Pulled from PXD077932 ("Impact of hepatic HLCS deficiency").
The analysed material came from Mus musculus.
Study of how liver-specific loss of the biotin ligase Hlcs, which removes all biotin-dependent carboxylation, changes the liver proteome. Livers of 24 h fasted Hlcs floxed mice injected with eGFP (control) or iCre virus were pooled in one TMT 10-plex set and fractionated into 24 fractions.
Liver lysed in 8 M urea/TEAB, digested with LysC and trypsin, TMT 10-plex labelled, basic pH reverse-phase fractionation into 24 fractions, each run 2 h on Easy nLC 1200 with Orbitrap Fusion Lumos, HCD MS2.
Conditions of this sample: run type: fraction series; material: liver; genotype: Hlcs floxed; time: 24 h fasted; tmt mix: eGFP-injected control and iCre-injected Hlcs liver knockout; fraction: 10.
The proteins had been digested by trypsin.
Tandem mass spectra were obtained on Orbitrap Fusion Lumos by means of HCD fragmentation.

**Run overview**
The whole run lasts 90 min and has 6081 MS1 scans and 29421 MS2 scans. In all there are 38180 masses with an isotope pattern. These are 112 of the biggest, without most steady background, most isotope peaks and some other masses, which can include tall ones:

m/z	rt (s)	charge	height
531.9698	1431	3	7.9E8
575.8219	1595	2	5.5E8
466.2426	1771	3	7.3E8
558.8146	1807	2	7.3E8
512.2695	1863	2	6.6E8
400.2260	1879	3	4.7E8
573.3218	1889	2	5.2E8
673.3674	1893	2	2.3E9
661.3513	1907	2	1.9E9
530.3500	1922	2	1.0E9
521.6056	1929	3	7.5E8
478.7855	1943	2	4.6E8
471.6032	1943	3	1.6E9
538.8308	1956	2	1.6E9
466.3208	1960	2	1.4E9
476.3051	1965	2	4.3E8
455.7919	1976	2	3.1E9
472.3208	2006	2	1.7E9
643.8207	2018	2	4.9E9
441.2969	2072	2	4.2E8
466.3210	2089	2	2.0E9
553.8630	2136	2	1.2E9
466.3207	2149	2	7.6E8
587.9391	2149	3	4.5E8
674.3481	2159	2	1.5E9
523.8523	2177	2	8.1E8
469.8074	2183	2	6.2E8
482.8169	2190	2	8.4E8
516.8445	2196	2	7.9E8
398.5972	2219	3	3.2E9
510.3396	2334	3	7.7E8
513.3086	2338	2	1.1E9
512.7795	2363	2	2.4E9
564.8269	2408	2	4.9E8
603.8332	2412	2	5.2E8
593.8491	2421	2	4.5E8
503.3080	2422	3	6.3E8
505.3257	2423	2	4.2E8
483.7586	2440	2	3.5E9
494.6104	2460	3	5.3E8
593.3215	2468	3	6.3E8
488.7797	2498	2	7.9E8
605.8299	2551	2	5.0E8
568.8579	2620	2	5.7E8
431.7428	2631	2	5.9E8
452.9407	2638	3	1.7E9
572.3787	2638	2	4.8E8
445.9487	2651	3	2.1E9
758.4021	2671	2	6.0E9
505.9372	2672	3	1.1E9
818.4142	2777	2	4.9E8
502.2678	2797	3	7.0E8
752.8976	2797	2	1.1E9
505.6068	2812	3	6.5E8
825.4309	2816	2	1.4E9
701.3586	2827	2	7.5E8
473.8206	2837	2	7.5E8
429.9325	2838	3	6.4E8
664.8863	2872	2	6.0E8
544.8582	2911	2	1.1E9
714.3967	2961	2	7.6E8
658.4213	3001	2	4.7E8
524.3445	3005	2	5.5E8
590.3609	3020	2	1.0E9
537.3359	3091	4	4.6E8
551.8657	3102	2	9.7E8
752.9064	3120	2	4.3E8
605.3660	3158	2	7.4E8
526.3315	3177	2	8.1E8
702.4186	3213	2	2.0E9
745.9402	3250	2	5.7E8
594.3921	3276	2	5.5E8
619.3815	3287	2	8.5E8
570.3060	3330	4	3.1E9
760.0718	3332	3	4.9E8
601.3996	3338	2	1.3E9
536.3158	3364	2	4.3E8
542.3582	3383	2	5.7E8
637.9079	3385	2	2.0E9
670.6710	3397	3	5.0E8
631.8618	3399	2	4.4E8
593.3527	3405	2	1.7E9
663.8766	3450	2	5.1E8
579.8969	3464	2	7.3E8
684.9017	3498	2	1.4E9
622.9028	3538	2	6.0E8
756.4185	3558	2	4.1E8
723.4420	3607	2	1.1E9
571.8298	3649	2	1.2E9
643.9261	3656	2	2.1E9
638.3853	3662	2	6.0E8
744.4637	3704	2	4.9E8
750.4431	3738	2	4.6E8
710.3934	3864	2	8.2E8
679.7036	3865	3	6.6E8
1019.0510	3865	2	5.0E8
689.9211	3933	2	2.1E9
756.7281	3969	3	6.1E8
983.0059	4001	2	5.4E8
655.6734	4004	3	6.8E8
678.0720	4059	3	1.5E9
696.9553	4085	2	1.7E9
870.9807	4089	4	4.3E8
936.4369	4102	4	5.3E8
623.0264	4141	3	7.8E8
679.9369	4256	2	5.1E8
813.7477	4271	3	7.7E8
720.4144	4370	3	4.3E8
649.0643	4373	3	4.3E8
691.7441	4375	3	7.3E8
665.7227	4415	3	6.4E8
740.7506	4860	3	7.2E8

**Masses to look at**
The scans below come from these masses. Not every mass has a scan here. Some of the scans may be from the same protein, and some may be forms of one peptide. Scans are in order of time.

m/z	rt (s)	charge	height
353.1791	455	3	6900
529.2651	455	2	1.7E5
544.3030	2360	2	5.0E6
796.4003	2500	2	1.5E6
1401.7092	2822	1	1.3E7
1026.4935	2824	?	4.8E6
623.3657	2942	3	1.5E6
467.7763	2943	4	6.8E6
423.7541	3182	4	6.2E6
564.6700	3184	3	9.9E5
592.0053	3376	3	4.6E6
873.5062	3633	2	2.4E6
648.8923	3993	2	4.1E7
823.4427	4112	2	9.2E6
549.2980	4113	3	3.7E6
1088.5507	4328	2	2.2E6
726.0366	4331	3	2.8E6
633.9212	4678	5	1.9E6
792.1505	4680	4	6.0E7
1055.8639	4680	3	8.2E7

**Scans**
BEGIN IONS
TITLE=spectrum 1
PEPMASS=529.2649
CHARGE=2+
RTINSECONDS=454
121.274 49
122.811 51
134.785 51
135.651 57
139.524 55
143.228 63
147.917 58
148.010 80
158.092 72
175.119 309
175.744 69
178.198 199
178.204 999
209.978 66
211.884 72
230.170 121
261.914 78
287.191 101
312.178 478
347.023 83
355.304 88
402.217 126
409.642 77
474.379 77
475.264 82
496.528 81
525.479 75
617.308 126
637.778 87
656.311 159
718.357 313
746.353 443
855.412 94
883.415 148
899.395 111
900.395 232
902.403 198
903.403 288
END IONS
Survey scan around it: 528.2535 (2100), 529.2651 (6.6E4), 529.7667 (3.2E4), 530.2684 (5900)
Proposed sequence: [TMT6plex]-GDQSEHR (prob. 0.98)
Protein: Glycine N-methyltransferase (Gnmt, Q9QXF8)
What each peak is: 158.092 (y1-NH3), 175.119 (y1), 230.170 (whole tag), 287.191 (b1), 312.178 (y2), 402.217 (b2), 617.308 (b4), 656.311 (y5), 718.357 (a5), 746.353 (b5), 855.412 (a6), 883.415 (b6)

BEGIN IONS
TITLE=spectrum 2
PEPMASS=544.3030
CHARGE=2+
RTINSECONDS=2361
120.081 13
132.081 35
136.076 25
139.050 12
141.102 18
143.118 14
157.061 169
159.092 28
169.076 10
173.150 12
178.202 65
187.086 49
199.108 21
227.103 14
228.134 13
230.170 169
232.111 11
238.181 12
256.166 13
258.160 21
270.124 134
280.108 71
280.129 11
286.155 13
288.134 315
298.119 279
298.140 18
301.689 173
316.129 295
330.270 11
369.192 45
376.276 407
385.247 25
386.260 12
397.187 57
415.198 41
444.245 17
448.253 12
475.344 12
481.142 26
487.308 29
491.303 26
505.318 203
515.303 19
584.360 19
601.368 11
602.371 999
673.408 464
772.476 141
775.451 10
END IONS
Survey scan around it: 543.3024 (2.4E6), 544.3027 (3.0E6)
Proposed sequence: EWVAPEK[TMT6plex] (prob. 0.99)
Protein: Protein arginine N-methyltransferase 5 (Prmt5, Q8CIG8)
What each peak is: 159.092 (imm W), 199.108 (internal PE-CO), 227.103 (internal PE), 230.170 (whole tag), 258.160 (internal WV-CO), 280.129 (internal APE-H2O), 286.155 (internal WV), 288.134 (a2), 298.119 (b2-H2O), 298.140 (internal APE), 316.129 (b2), 376.276 (y1), 397.187 (b3-H2O), 415.198 (b3), 487.308 (y2-H2O), 505.318 (y2), 584.360 (y3-H2O), 602.371 (y3), 673.408 (y4), 772.476 (y5)

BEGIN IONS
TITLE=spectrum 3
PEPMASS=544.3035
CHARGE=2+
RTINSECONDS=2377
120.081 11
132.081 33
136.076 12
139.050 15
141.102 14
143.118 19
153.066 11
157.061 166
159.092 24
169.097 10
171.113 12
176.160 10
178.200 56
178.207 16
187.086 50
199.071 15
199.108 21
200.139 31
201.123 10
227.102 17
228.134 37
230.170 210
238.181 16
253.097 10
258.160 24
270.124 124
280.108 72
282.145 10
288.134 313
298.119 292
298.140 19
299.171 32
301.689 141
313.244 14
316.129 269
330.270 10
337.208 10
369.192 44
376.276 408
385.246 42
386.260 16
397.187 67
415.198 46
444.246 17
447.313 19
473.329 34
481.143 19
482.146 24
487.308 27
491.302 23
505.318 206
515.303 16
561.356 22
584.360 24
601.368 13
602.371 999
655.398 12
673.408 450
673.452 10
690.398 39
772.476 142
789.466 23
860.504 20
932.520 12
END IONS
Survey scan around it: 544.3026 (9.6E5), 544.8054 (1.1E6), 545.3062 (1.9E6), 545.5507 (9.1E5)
Same precursor as scan 2 and at about the same time. The peaks in common include scan 2's b2, b3, y1, y2, y3, y4 and y5.
Proposed sequence: EWVAPEK[TMT6plex] (prob. 0.99)
Protein: Protein arginine N-methyltransferase 5 (Prmt5, Q8CIG8)
What each peak is: 141.102 (internal AP-CO), 143.118 (internal VA-CO), 159.092 (imm W), 169.097 (internal AP), 171.113 (internal VA), 199.108 (internal PE-CO), 227.102 (internal PE), 230.170 (whole tag), 288.134 (a2), 298.119 (b2-H2O), 298.140 (internal APE), 316.129 (b2), 337.208 (y4 2+), 376.276 (y1), 397.187 (b3-H2O), 415.198 (b3), 487.308 (y2-H2O), 505.318 (y2), 584.360 (y3-H2O), 602.371 (y3), 655.398 (y4-H2O), 673.408 (y4), 772.476 (y5)

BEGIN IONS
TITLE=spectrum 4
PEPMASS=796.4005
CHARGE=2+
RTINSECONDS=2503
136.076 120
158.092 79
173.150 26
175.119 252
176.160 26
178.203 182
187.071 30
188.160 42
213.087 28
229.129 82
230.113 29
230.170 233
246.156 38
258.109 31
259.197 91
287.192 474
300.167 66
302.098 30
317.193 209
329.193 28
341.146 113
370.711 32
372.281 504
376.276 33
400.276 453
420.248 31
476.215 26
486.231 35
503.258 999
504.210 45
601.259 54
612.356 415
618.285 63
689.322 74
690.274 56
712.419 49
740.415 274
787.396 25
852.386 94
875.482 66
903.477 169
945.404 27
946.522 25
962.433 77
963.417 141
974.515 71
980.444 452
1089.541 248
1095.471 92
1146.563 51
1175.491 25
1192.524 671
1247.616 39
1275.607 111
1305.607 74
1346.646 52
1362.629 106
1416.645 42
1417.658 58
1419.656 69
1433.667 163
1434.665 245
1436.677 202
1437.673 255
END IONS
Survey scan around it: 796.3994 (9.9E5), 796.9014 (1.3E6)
Proposed sequence: [TMT6plex]-GLPDQYADGEAAR (prob. 0.99)
Protein: Glycine N-methyltransferase (Gnmt, Q9QXF8)
What each peak is: 136.076 (imm Y), 158.092 (y1-NH3), 175.119 (y1), 187.071 (internal AD), 213.087 (internal PD), 229.129 (y2-NH3), 230.170 (whole tag), 246.156 (y2), 258.109 (internal GEA), 259.197 (a1), 287.192 (b1), 300.167 (y3-NH3), 302.098 (internal DGE), 317.193 (y3), 341.146 (internal PDQ), 372.281 (a2), 400.276 (b2), 486.231 (y5-NH3), 503.258 (y5), 504.210 (internal PDQY), 601.259 (y6-NH3), 612.356 (b4), 618.285 (y6), 689.322 (y7), 690.274 (internal PDQYAD), 712.419 (a5), 740.415 (b5), 787.396 (p-H2O 2+), 852.386 (y8), 875.482 (a6), 903.477 (b6), 946.522 (a7), 962.433 (y9-H2O), 963.417 (y9-NH3), 974.515 (b7), 980.444 (y9), 1089.541 (b8), 1095.471 (y10), 1146.563 (b9), 1175.491 (y11-NH3), 1192.524 (y11), 1247.616 (a10), 1275.607 (b10), 1305.607 (y12), 1346.646 (b11)

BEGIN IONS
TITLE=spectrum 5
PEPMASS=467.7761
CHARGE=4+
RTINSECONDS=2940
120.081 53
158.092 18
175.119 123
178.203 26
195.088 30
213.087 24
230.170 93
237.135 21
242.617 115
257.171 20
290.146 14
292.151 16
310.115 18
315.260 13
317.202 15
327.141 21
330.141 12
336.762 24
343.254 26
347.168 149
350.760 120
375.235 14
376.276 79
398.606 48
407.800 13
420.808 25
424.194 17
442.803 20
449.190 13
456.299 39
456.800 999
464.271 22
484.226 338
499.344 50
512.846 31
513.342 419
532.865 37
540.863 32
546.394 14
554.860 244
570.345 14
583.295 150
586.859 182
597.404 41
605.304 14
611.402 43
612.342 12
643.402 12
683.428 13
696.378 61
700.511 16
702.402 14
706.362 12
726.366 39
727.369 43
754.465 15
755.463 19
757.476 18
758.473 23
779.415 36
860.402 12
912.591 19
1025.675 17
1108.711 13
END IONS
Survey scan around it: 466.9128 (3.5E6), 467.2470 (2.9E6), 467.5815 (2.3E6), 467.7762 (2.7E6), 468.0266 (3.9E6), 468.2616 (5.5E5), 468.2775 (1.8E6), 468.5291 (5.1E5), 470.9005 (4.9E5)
Proposed sequence: [TMT6plex]-LK[TMT6plex]PDIM[Oxidation]IVHGDR (prob. 0.99)
Protein: Bifunctional UDP-N-acetylglucosamine 2-epimerase/N-acetylmannosamine kinase (Gne, Q91WG8)
What each peak is: 158.092 (y1-NH3), 175.119 (y1), 195.088 (internal HG), 213.087 (internal PD), 230.170 (whole tag), 237.135 (internal VH), 242.617 (y4 2+), 290.146 (y2), 292.151 (y5 2+), 310.115 (internal HGD), 315.260 (a1), 330.141 (y3-NH3), 343.254 (b1), 347.168 (y3), 350.760 (b2 2+), 456.800 (b4 2+), 484.226 (y4), 513.342 (b5 2+), 570.345 (internal K[TMT6plex]PD), 583.295 (y5), 586.859 (b6 2+), 643.402 (b7 2+), 683.428 (internal K[TMT6plex]PDI), 696.378 (y6), 700.511 (b2), 779.415 (y7-CH4SO), 912.591 (b4), 1025.675 (b5), 1108.711 (b6-CH4SO)

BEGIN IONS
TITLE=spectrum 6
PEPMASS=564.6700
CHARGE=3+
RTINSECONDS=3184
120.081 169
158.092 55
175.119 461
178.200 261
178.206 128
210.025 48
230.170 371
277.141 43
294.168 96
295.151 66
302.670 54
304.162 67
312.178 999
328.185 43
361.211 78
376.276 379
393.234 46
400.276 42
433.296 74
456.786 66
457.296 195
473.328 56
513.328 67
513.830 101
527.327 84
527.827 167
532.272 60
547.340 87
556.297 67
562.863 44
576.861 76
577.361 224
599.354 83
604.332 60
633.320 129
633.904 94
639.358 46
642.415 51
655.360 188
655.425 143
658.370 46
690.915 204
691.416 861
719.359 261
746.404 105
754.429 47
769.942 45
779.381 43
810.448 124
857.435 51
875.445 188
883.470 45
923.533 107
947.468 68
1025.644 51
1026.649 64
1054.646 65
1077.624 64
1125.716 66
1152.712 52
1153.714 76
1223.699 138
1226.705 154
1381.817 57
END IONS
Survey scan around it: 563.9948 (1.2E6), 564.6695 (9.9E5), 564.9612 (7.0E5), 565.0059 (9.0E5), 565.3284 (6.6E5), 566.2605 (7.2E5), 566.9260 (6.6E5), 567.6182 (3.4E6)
Proposed sequence: [TMT6plex]-MVRPGGLLVIDHR (prob. 0.80)
Protein: Glycine N-methyltransferase (Gnmt, Q9QXF8), if the peptide is right
What each peak is: 158.092 (y1-NH3), 175.119 (y1), 230.170 (whole tag), 294.168 (y2-H2O), 295.151 (y2-NH3), 312.178 (y2), 328.185 (internal VID), 361.211 (b1), 527.327 (b8 2+), 576.861 (b9 2+), 599.354 (b3-NH3), 639.358 (y5), 690.915 (b11 2+), 810.448 (b6-NH3), 923.533 (b7-NH3), 1152.712 (b9)

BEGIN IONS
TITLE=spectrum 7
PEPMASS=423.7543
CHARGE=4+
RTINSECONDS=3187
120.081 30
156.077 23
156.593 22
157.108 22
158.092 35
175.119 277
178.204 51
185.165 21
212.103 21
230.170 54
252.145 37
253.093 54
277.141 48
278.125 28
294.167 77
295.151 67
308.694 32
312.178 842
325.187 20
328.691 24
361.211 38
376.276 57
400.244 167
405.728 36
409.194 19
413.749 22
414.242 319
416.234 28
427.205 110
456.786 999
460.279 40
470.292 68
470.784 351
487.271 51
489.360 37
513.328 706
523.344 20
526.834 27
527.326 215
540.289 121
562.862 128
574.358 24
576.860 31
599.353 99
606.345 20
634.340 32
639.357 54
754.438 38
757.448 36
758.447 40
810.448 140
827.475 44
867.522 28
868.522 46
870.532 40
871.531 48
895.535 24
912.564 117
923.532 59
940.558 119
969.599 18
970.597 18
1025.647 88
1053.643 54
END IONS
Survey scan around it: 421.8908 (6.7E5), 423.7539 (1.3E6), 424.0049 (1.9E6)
Proposed sequence: [TMT6plex]-MVRPGGLLVIDHR (prob. 0.99)
Protein: Glycine N-methyltransferase (Gnmt, Q9QXF8)
What each peak is: 156.593 (y2 2+), 157.108 (y1-H2O), 158.092 (y1-NH3), 175.119 (y1), 212.103 (internal PGG), 230.170 (whole tag), 253.093 (internal DH), 294.167 (y2-H2O), 295.151 (y2-NH3), 308.694 (b3 2+), 312.178 (y2), 325.187 (internal PGGL), 361.211 (b1), 405.728 (b6-NH3 2+), 409.194 (y3-H2O), 414.242 (b6 2+), 427.205 (y3), 460.279 (b2), 470.784 (b7 2+), 527.326 (b8 2+), 540.289 (y4), 576.860 (b9 2+), 599.353 (b3-NH3), 639.357 (y5), 810.448 (b6-NH3), 827.475 (b6), 912.564 (a7), 923.532 (b7-NH3), 940.558 (b7), 1025.647 (a8), 1053.643 (b8)

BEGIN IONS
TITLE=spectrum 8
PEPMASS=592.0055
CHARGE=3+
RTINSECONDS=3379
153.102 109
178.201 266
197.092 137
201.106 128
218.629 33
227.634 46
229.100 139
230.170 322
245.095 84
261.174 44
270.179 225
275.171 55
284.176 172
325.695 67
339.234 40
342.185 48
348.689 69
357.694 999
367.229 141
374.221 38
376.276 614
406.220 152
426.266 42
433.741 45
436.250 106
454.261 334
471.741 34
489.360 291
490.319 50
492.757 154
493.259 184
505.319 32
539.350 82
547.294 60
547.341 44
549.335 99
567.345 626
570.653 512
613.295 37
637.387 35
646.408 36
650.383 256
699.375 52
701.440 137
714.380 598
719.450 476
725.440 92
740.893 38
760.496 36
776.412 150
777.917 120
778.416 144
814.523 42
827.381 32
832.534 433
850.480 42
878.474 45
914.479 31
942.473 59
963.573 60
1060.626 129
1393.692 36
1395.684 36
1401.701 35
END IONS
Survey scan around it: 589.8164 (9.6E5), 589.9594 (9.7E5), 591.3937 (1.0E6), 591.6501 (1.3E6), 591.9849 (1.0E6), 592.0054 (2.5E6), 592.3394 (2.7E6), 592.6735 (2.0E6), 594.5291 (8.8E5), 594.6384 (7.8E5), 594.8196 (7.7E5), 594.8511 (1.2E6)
Proposed sequence: [TMT6plex]-HSLM[Oxidation]PMLETLK[TMT6plex] (prob. 0.99)
Protein: Apolipoprotein A-I (Apoa1, Q00623)
What each peak is: 201.106 (internal PM-CO), 218.629 (b2-H2O 2+), 227.634 (b2 2+), 229.100 (internal PM), 230.170 (whole tag), 245.095 (internal M[Oxidation]P), 275.171 (b3-H2O 2+), 284.176 (b3 2+), 339.234 (a1), 342.185 (internal PML), 348.689 (b4-H2O 2+), 357.694 (b4 2+), 367.229 (b1), 376.276 (y1), 406.220 (b5 2+), 426.266 (a2), 436.250 (b2-H2O), 454.261 (b2), 471.741 (b6 2+), 489.360 (y2), 539.350 (a3), 549.335 (b3-H2O), 567.345 (b3), 650.383 (b4-CH4SO), 701.440 (y4-H2O), 714.380 (b4), 719.450 (y4), 814.523 (y5-H2O), 832.534 (y5), 878.474 (b6-CH4SO), 914.479 (a6), 942.473 (b6), 963.573 (y6), 1060.626 (y7)

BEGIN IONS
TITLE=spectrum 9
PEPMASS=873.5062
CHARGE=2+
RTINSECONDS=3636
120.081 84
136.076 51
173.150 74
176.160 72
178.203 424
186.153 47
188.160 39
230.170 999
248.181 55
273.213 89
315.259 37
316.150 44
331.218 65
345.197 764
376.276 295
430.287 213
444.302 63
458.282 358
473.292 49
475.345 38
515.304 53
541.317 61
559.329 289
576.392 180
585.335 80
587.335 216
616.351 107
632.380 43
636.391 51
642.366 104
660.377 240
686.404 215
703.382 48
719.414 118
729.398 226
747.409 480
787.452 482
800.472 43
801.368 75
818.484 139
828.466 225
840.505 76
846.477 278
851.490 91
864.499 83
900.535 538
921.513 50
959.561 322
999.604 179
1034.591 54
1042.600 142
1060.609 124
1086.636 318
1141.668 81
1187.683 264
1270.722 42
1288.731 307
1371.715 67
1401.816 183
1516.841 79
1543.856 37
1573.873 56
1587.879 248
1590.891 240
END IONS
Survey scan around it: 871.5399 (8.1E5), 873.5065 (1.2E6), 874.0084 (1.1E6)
Proposed sequence: [TMT6plex]-DITTSVLTVNN[Ammonia-loss]K[TMT6plex] (prob. 0.60) / [TMT6plex]-DITTSVLTVN[Ammonia-loss]NK[TMT6plex] (prob. 0.15)
Positional isomers that this scan does not fully resolve.
Protein: Glycine N-methyltransferase (Gnmt, Q9QXF8), if the peptide is right
What each peak is (first sequence): 230.170 (whole tag), 345.197 (b1), 376.276 (y1), 430.287 (a2), 458.282 (b2), 473.292 (y2), 541.317 (b3-H2O), 559.329 (b3), 585.335 (y9-H2O 2+), 587.335 (y3), 632.380 (a4), 642.366 (b4-H2O), 660.377 (b4), 686.404 (y4), 719.414 (a5), 729.398 (b5-H2O), 747.409 (b5), 787.452 (y5), 818.484 (a6), 828.466 (b6-H2O), 846.477 (b6), 864.499 (p-H2O 2+), 900.535 (y6), 959.561 (b7), 999.604 (y7), 1042.600 (b8-H2O), 1060.609 (b8), 1086.636 (y8), 1141.668 (b9-H2O), 1187.683 (y9), 1270.722 (y10-H2O), 1288.731 (y10), 1401.816 (y11)

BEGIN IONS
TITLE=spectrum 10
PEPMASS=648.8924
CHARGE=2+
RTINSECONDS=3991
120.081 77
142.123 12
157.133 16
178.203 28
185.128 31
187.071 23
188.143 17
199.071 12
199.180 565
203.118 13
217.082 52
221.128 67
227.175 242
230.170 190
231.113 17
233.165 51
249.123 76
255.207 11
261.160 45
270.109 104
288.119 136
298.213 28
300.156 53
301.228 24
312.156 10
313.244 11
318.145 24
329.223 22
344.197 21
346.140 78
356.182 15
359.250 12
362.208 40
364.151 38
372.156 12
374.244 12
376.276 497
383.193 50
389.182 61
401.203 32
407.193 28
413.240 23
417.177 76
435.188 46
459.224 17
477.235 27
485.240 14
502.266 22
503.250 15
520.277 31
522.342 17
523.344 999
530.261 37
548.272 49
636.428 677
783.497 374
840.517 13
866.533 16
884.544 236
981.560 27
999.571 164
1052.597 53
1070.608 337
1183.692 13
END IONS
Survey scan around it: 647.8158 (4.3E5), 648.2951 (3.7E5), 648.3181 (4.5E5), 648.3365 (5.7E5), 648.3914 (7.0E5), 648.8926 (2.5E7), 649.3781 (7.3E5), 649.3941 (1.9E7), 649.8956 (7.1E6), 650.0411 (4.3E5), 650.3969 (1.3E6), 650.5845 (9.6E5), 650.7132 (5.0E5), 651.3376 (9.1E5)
Proposed sequence: IIADTFLFK[TMT6plex] (prob. 0.99)
Protein: Isopentenyl-diphosphate Delta-isomerase 1 (Idi1, P58044)
What each peak is: 120.081 (imm F), 157.133 (internal IA-CO), 185.128 (internal IA), 187.071 (internal AD), 199.071 (internal DT-H2O), 199.180 (a2), 217.082 (internal DT), 221.128 (internal TF-CO), 227.175 (b2), 230.170 (whole tag), 231.113 (internal TF-H2O), 233.165 (internal FL-CO), 249.123 (internal TF), 261.160 (internal FL), 270.109 (internal ADT-H2O), 288.119 (internal ADT), 298.213 (b3), 300.156 (internal IAD), 344.197 (internal TFL-H2O), 346.140 (internal DTF-H2O), 359.250 (y1-NH3), 362.208 (internal TFL), 364.151 (internal DTF), 376.276 (y1), 401.203 (internal IADT), 413.240 (b4), 435.188 (internal ADTF), 477.235 (internal DTFL), 523.344 (y2), 636.428 (y3), 783.497 (y4), 866.533 (y5-H2O), 884.544 (y5), 981.560 (y6-H2O), 999.571 (y6), 1052.597 (y7-H2O), 1070.608 (y7), 1183.692 (y8)

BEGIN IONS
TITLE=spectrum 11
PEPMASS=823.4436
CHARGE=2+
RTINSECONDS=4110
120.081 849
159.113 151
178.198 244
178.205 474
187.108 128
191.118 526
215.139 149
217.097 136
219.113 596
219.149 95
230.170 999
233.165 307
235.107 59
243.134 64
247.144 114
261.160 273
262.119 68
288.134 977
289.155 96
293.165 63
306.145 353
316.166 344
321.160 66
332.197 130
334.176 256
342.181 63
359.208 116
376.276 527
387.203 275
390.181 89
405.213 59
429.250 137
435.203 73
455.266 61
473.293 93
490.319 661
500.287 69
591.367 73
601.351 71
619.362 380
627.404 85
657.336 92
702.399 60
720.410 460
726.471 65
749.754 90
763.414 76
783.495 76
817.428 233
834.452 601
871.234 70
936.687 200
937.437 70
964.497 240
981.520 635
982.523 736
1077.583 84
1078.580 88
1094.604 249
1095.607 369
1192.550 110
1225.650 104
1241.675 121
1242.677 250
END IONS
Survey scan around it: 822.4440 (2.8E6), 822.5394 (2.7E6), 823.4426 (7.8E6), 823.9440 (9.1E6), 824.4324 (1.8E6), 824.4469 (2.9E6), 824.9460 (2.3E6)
Proposed sequence: AFSVFLFNTENK[TMT6plex] (prob. 0.99)
Protein: Isopentenyl-diphosphate Delta-isomerase 1 (Idi1, P58044)
What each peak is: 120.081 (imm F), 159.113 (internal SV-CO), 187.108 (internal SV), 191.118 (a2), 217.097 (internal FS-H2O), 219.113 (b2), 219.149 (internal VF-CO), 230.170 (whole tag), 233.165 (internal FL-CO), 235.107 (internal FS), 247.144 (internal VF), 261.160 (internal FL), 262.119 (internal FN), 288.134 (b3-H2O), 306.145 (b3), 316.166 (internal FSV-H2O), 334.176 (internal FSV), 376.276 (y1), 387.203 (b4-H2O), 405.213 (b4), 473.293 (y2-NH3), 490.319 (y2), 601.351 (y3-H2O), 619.362 (y3), 702.399 (y4-H2O), 720.410 (y4), 817.428 (y5-NH3), 834.452 (y5), 964.497 (y6-NH3), 981.520 (y6), 982.523 (y6 M+1), 1077.583 (y7-NH3), 1078.580 (y7-NH3 M+1), 1094.604 (y7), 1241.675 (y8)

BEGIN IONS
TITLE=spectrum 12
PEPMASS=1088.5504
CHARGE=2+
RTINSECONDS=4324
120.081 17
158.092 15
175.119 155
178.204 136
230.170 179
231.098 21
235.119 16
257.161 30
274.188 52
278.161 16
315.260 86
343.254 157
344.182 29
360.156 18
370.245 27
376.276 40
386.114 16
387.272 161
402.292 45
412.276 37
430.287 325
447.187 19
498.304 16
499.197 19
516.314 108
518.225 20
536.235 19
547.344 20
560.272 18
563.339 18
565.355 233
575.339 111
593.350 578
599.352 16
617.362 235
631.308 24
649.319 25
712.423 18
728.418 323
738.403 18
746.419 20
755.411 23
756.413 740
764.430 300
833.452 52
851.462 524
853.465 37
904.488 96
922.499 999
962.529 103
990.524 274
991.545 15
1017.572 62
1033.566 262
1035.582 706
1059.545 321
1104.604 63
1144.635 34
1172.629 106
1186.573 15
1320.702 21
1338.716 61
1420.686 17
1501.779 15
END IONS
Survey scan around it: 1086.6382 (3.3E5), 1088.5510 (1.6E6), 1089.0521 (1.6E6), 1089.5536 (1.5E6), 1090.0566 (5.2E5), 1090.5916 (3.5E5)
Proposed sequence: [TMT6plex]-LSYYPHC[Trioxidation]LASFTELVR (prob. 0.90)
Protein: Glycine N-methyltransferase (Gnmt, Q9QXF8)
What each peak is: 120.081 (imm F), 158.092 (y1-NH3), 175.119 (y1), 230.170 (whole tag), 231.098 (internal TE), 235.119 (internal PH), 257.161 (y2-NH3), 274.188 (y2), 315.260 (a1), 343.254 (b1), 344.182 (internal TEL), 370.245 (y3-NH3), 386.114 (internal PHC[Trioxidation]), 387.272 (y3), 402.292 (a2), 412.276 (b2-H2O), 430.287 (b2), 498.304 (y4-H2O), 499.197 (internal PHC[Trioxidation]L), 516.314 (y4), 565.355 (a3), 575.339 (b3-H2O), 593.350 (b3), 599.352 (y5-H2O), 617.362 (y5), 728.418 (a4), 738.403 (b4-H2O), 746.419 (y6-H2O), 756.413 (b4), 764.430 (y6), 833.452 (y7-H2O), 851.462 (y7), 853.465 (b5), 904.488 (y8-H2O), 922.499 (y8), 962.529 (a6), 990.524 (b6), 1017.572 (y9-H2O), 1035.582 (y9), 1186.573 (y10), 1420.686 (y12)

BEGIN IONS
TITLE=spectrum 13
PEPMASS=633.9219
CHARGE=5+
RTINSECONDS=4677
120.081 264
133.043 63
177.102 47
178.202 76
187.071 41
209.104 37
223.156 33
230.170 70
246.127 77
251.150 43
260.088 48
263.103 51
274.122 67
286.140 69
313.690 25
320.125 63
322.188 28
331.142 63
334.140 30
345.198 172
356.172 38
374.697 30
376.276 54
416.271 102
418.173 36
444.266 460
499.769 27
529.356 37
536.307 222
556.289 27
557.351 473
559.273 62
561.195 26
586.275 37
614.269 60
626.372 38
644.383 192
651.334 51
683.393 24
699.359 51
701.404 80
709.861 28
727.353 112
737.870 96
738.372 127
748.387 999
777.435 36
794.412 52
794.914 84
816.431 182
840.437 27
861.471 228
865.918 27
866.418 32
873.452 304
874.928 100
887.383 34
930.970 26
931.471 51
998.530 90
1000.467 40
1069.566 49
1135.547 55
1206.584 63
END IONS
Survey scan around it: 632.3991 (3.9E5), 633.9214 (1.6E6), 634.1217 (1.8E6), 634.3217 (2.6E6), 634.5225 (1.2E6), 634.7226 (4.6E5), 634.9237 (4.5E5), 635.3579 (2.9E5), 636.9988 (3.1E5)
Proposed sequence: [TMT6plex]-DVLSGDGFDAVIC[Carbamidomethyl]LGNSFAHLPDC[Carbamidomethyl]K[TMT6plex] (prob. 0.99)
Protein: Glycine N-methyltransferase (Gnmt, Q9QXF8)
What each peak is: 120.081 (imm F), 133.043 (imm C(cam)), 187.071 (internal DA), 209.104 (internal AH), 223.156 (internal HL-CO), 230.170 (whole tag), 246.127 (internal IC[Carbamidomethyl]-CO), 251.150 (internal HL), 260.088 (internal SGD), 263.103 (internal FD), 274.122 (internal IC[Carbamidomethyl]), 286.140 (internal DAV), 320.125 (internal DGF), 322.188 (internal AHL), 331.142 (internal C[Carbamidomethyl]LG), 334.140 (internal FDA), 345.198 (b1), 356.172 (internal FAH), 374.697 (y4 2+), 376.276 (y1), 416.271 (a2), 444.266 (b2), 499.769 (y6 2+), 529.356 (a3), 536.307 (y2), 557.351 (b3), 626.372 (b4-H2O), 644.383 (b4), 651.334 (y3), 683.393 (b5-H2O), 701.404 (b5), 737.870 (y11 2+), 738.372 (y11 2+ M+1), 748.387 (y4), 794.412 (y12 2+), 794.914 (y12 2+ M+1), 816.431 (b6), 861.471 (y5), 865.918 (y13-NH3 2+), 866.418 (y13-NH3 2+ M+1), 873.452 (b7), 930.970 (y14 2+), 931.471 (y14 2+ M+1), 998.530 (y6), 1069.566 (y7), 1135.547 (b9), 1206.584 (b10)

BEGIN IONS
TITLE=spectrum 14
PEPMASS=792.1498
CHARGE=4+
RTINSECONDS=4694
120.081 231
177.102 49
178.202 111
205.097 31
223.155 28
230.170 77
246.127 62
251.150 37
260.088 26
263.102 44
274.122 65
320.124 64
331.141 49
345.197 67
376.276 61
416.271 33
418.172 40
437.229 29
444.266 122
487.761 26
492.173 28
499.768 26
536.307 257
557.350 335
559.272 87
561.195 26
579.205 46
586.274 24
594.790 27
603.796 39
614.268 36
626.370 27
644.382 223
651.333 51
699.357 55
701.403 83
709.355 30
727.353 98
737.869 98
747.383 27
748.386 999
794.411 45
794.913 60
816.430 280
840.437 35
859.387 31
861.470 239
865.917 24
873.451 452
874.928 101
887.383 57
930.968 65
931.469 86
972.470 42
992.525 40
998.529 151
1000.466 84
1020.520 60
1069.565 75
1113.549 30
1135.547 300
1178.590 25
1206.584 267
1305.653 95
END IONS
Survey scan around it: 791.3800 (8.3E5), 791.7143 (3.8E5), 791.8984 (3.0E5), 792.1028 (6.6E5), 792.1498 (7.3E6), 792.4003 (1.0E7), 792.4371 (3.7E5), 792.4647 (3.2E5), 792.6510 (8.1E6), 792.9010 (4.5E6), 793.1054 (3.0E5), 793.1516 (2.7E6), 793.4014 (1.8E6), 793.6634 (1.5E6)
Same neutral mass as scan 13, at another charge and at about the same time. Shared peaks include that scan's y4, y5, y6, y6 2+, y7, y11 2+, y12 2+ and y14 2+.
Proposed sequence: [TMT6plex]-DVLSGDGFDAVIC[Carbamidomethyl]LGNSFAHLPDC[Carbamidomethyl]K[TMT6plex] (prob. 0.99)
Protein: Glycine N-methyltransferase (Gnmt, Q9QXF8)
What each peak is: 120.081 (imm F), 177.102 (internal GF-CO), 205.097 (internal GF), 223.155 (internal HL-CO), 230.170 (whole tag), 246.127 (internal IC[Carbamidomethyl]-CO), 251.150 (internal HL), 260.088 (internal SGD), 263.102 (internal FD), 274.122 (internal IC[Carbamidomethyl]), 320.124 (internal DGF), 331.141 (internal C[Carbamidomethyl]LG), 345.197 (b1), 376.276 (y1), 416.271 (a2), 444.266 (b2), 499.768 (y6 2+), 536.307 (y2), 557.350 (b3), 626.370 (b4-H2O), 644.382 (b4), 651.333 (y3), 701.403 (b5), 709.355 (y10 2+), 737.869 (y11 2+), 748.386 (y4), 794.411 (y12 2+), 794.913 (y12 2+ M+1), 816.430 (b6), 861.470 (y5), 865.917 (y13-NH3 2+), 873.451 (b7), 930.968 (y14 2+), 931.469 (y14 2+ M+1), 992.525 (a8), 998.529 (y6), 1020.520 (b8), 1069.565 (y7), 1135.547 (b9), 1178.590 (a10), 1206.584 (b10), 1305.653 (b11)

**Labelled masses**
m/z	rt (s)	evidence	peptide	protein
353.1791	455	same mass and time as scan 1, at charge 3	[TMT6plex]-GDQSEHR	Gnmt
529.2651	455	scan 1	[TMT6plex]-GDQSEHR	Gnmt
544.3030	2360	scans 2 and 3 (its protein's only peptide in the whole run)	EWVAPEK[TMT6plex]	Prmt5 (rests on one peptide)
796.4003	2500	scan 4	[TMT6plex]-GLPDQYADGEAAR	Gnmt
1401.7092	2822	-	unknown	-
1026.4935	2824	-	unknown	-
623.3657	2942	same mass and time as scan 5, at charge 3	[TMT6plex]-LK[TMT6plex]PDIM[Oxidation]IVHGDR	Gne
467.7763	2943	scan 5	[TMT6plex]-LK[TMT6plex]PDIM[Oxidation]IVHGDR	Gne
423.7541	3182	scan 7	[TMT6plex]-MVRPGGLLVIDHR	Gnmt
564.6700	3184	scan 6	[TMT6plex]-MVRPGGLLVIDHR (uncertain)	Gnmt, if the peptide is right
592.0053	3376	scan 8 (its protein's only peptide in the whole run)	[TMT6plex]-HSLM[Oxidation]PMLETLK[TMT6plex]	Apoa1 (rests on one peptide)
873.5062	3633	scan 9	[TMT6plex]-DITTSVLTVNN[Ammonia-loss]K[TMT6plex] (uncertain)	Gnmt, if the peptide is right
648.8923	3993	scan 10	IIADTFLFK[TMT6plex]	Idi1
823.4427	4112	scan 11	AFSVFLFNTENK[TMT6plex]	Idi1
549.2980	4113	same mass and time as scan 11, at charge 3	AFSVFLFNTENK[TMT6plex]	Idi1
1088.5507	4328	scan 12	[TMT6plex]-LSYYPHC[Trioxidation]LASFTELVR	Gnmt
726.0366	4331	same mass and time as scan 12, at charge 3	[TMT6plex]-LSYYPHC[Trioxidation]LASFTELVR	Gnmt
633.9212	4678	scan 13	[TMT6plex]-DVLSGDGFDAVIC[Carbamidomethyl]LGNSFAHLPDC[Carbamidomethyl]K[TMT6plex]	Gnmt
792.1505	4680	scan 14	[TMT6plex]-DVLSGDGFDAVIC[Carbamidomethyl]LGNSFAHLPDC[Carbamidomethyl]K[TMT6plex]	Gnmt
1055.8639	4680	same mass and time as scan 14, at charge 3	[TMT6plex]-DVLSGDGFDAVIC[Carbamidomethyl]LGNSFAHLPDC[Carbamidomethyl]K[TMT6plex]	Gnmt

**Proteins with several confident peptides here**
- Scans 1, 4, 7, 12, 13 and 14: 5 peptides of Glycine N-methyltransferase (Gnmt, Q9QXF8). These scans cover residues 17-29, 124-155, 164-176 and 241-256 of its 293 residues. Scans 6 and 9 may belong here too.
- Scans 10 and 11: 2 peptides of Isopentenyl-diphosphate Delta-isomerase 1 (Idi1, P58044). These scans cover residues 53-64 and 199-207 of its 227 residues.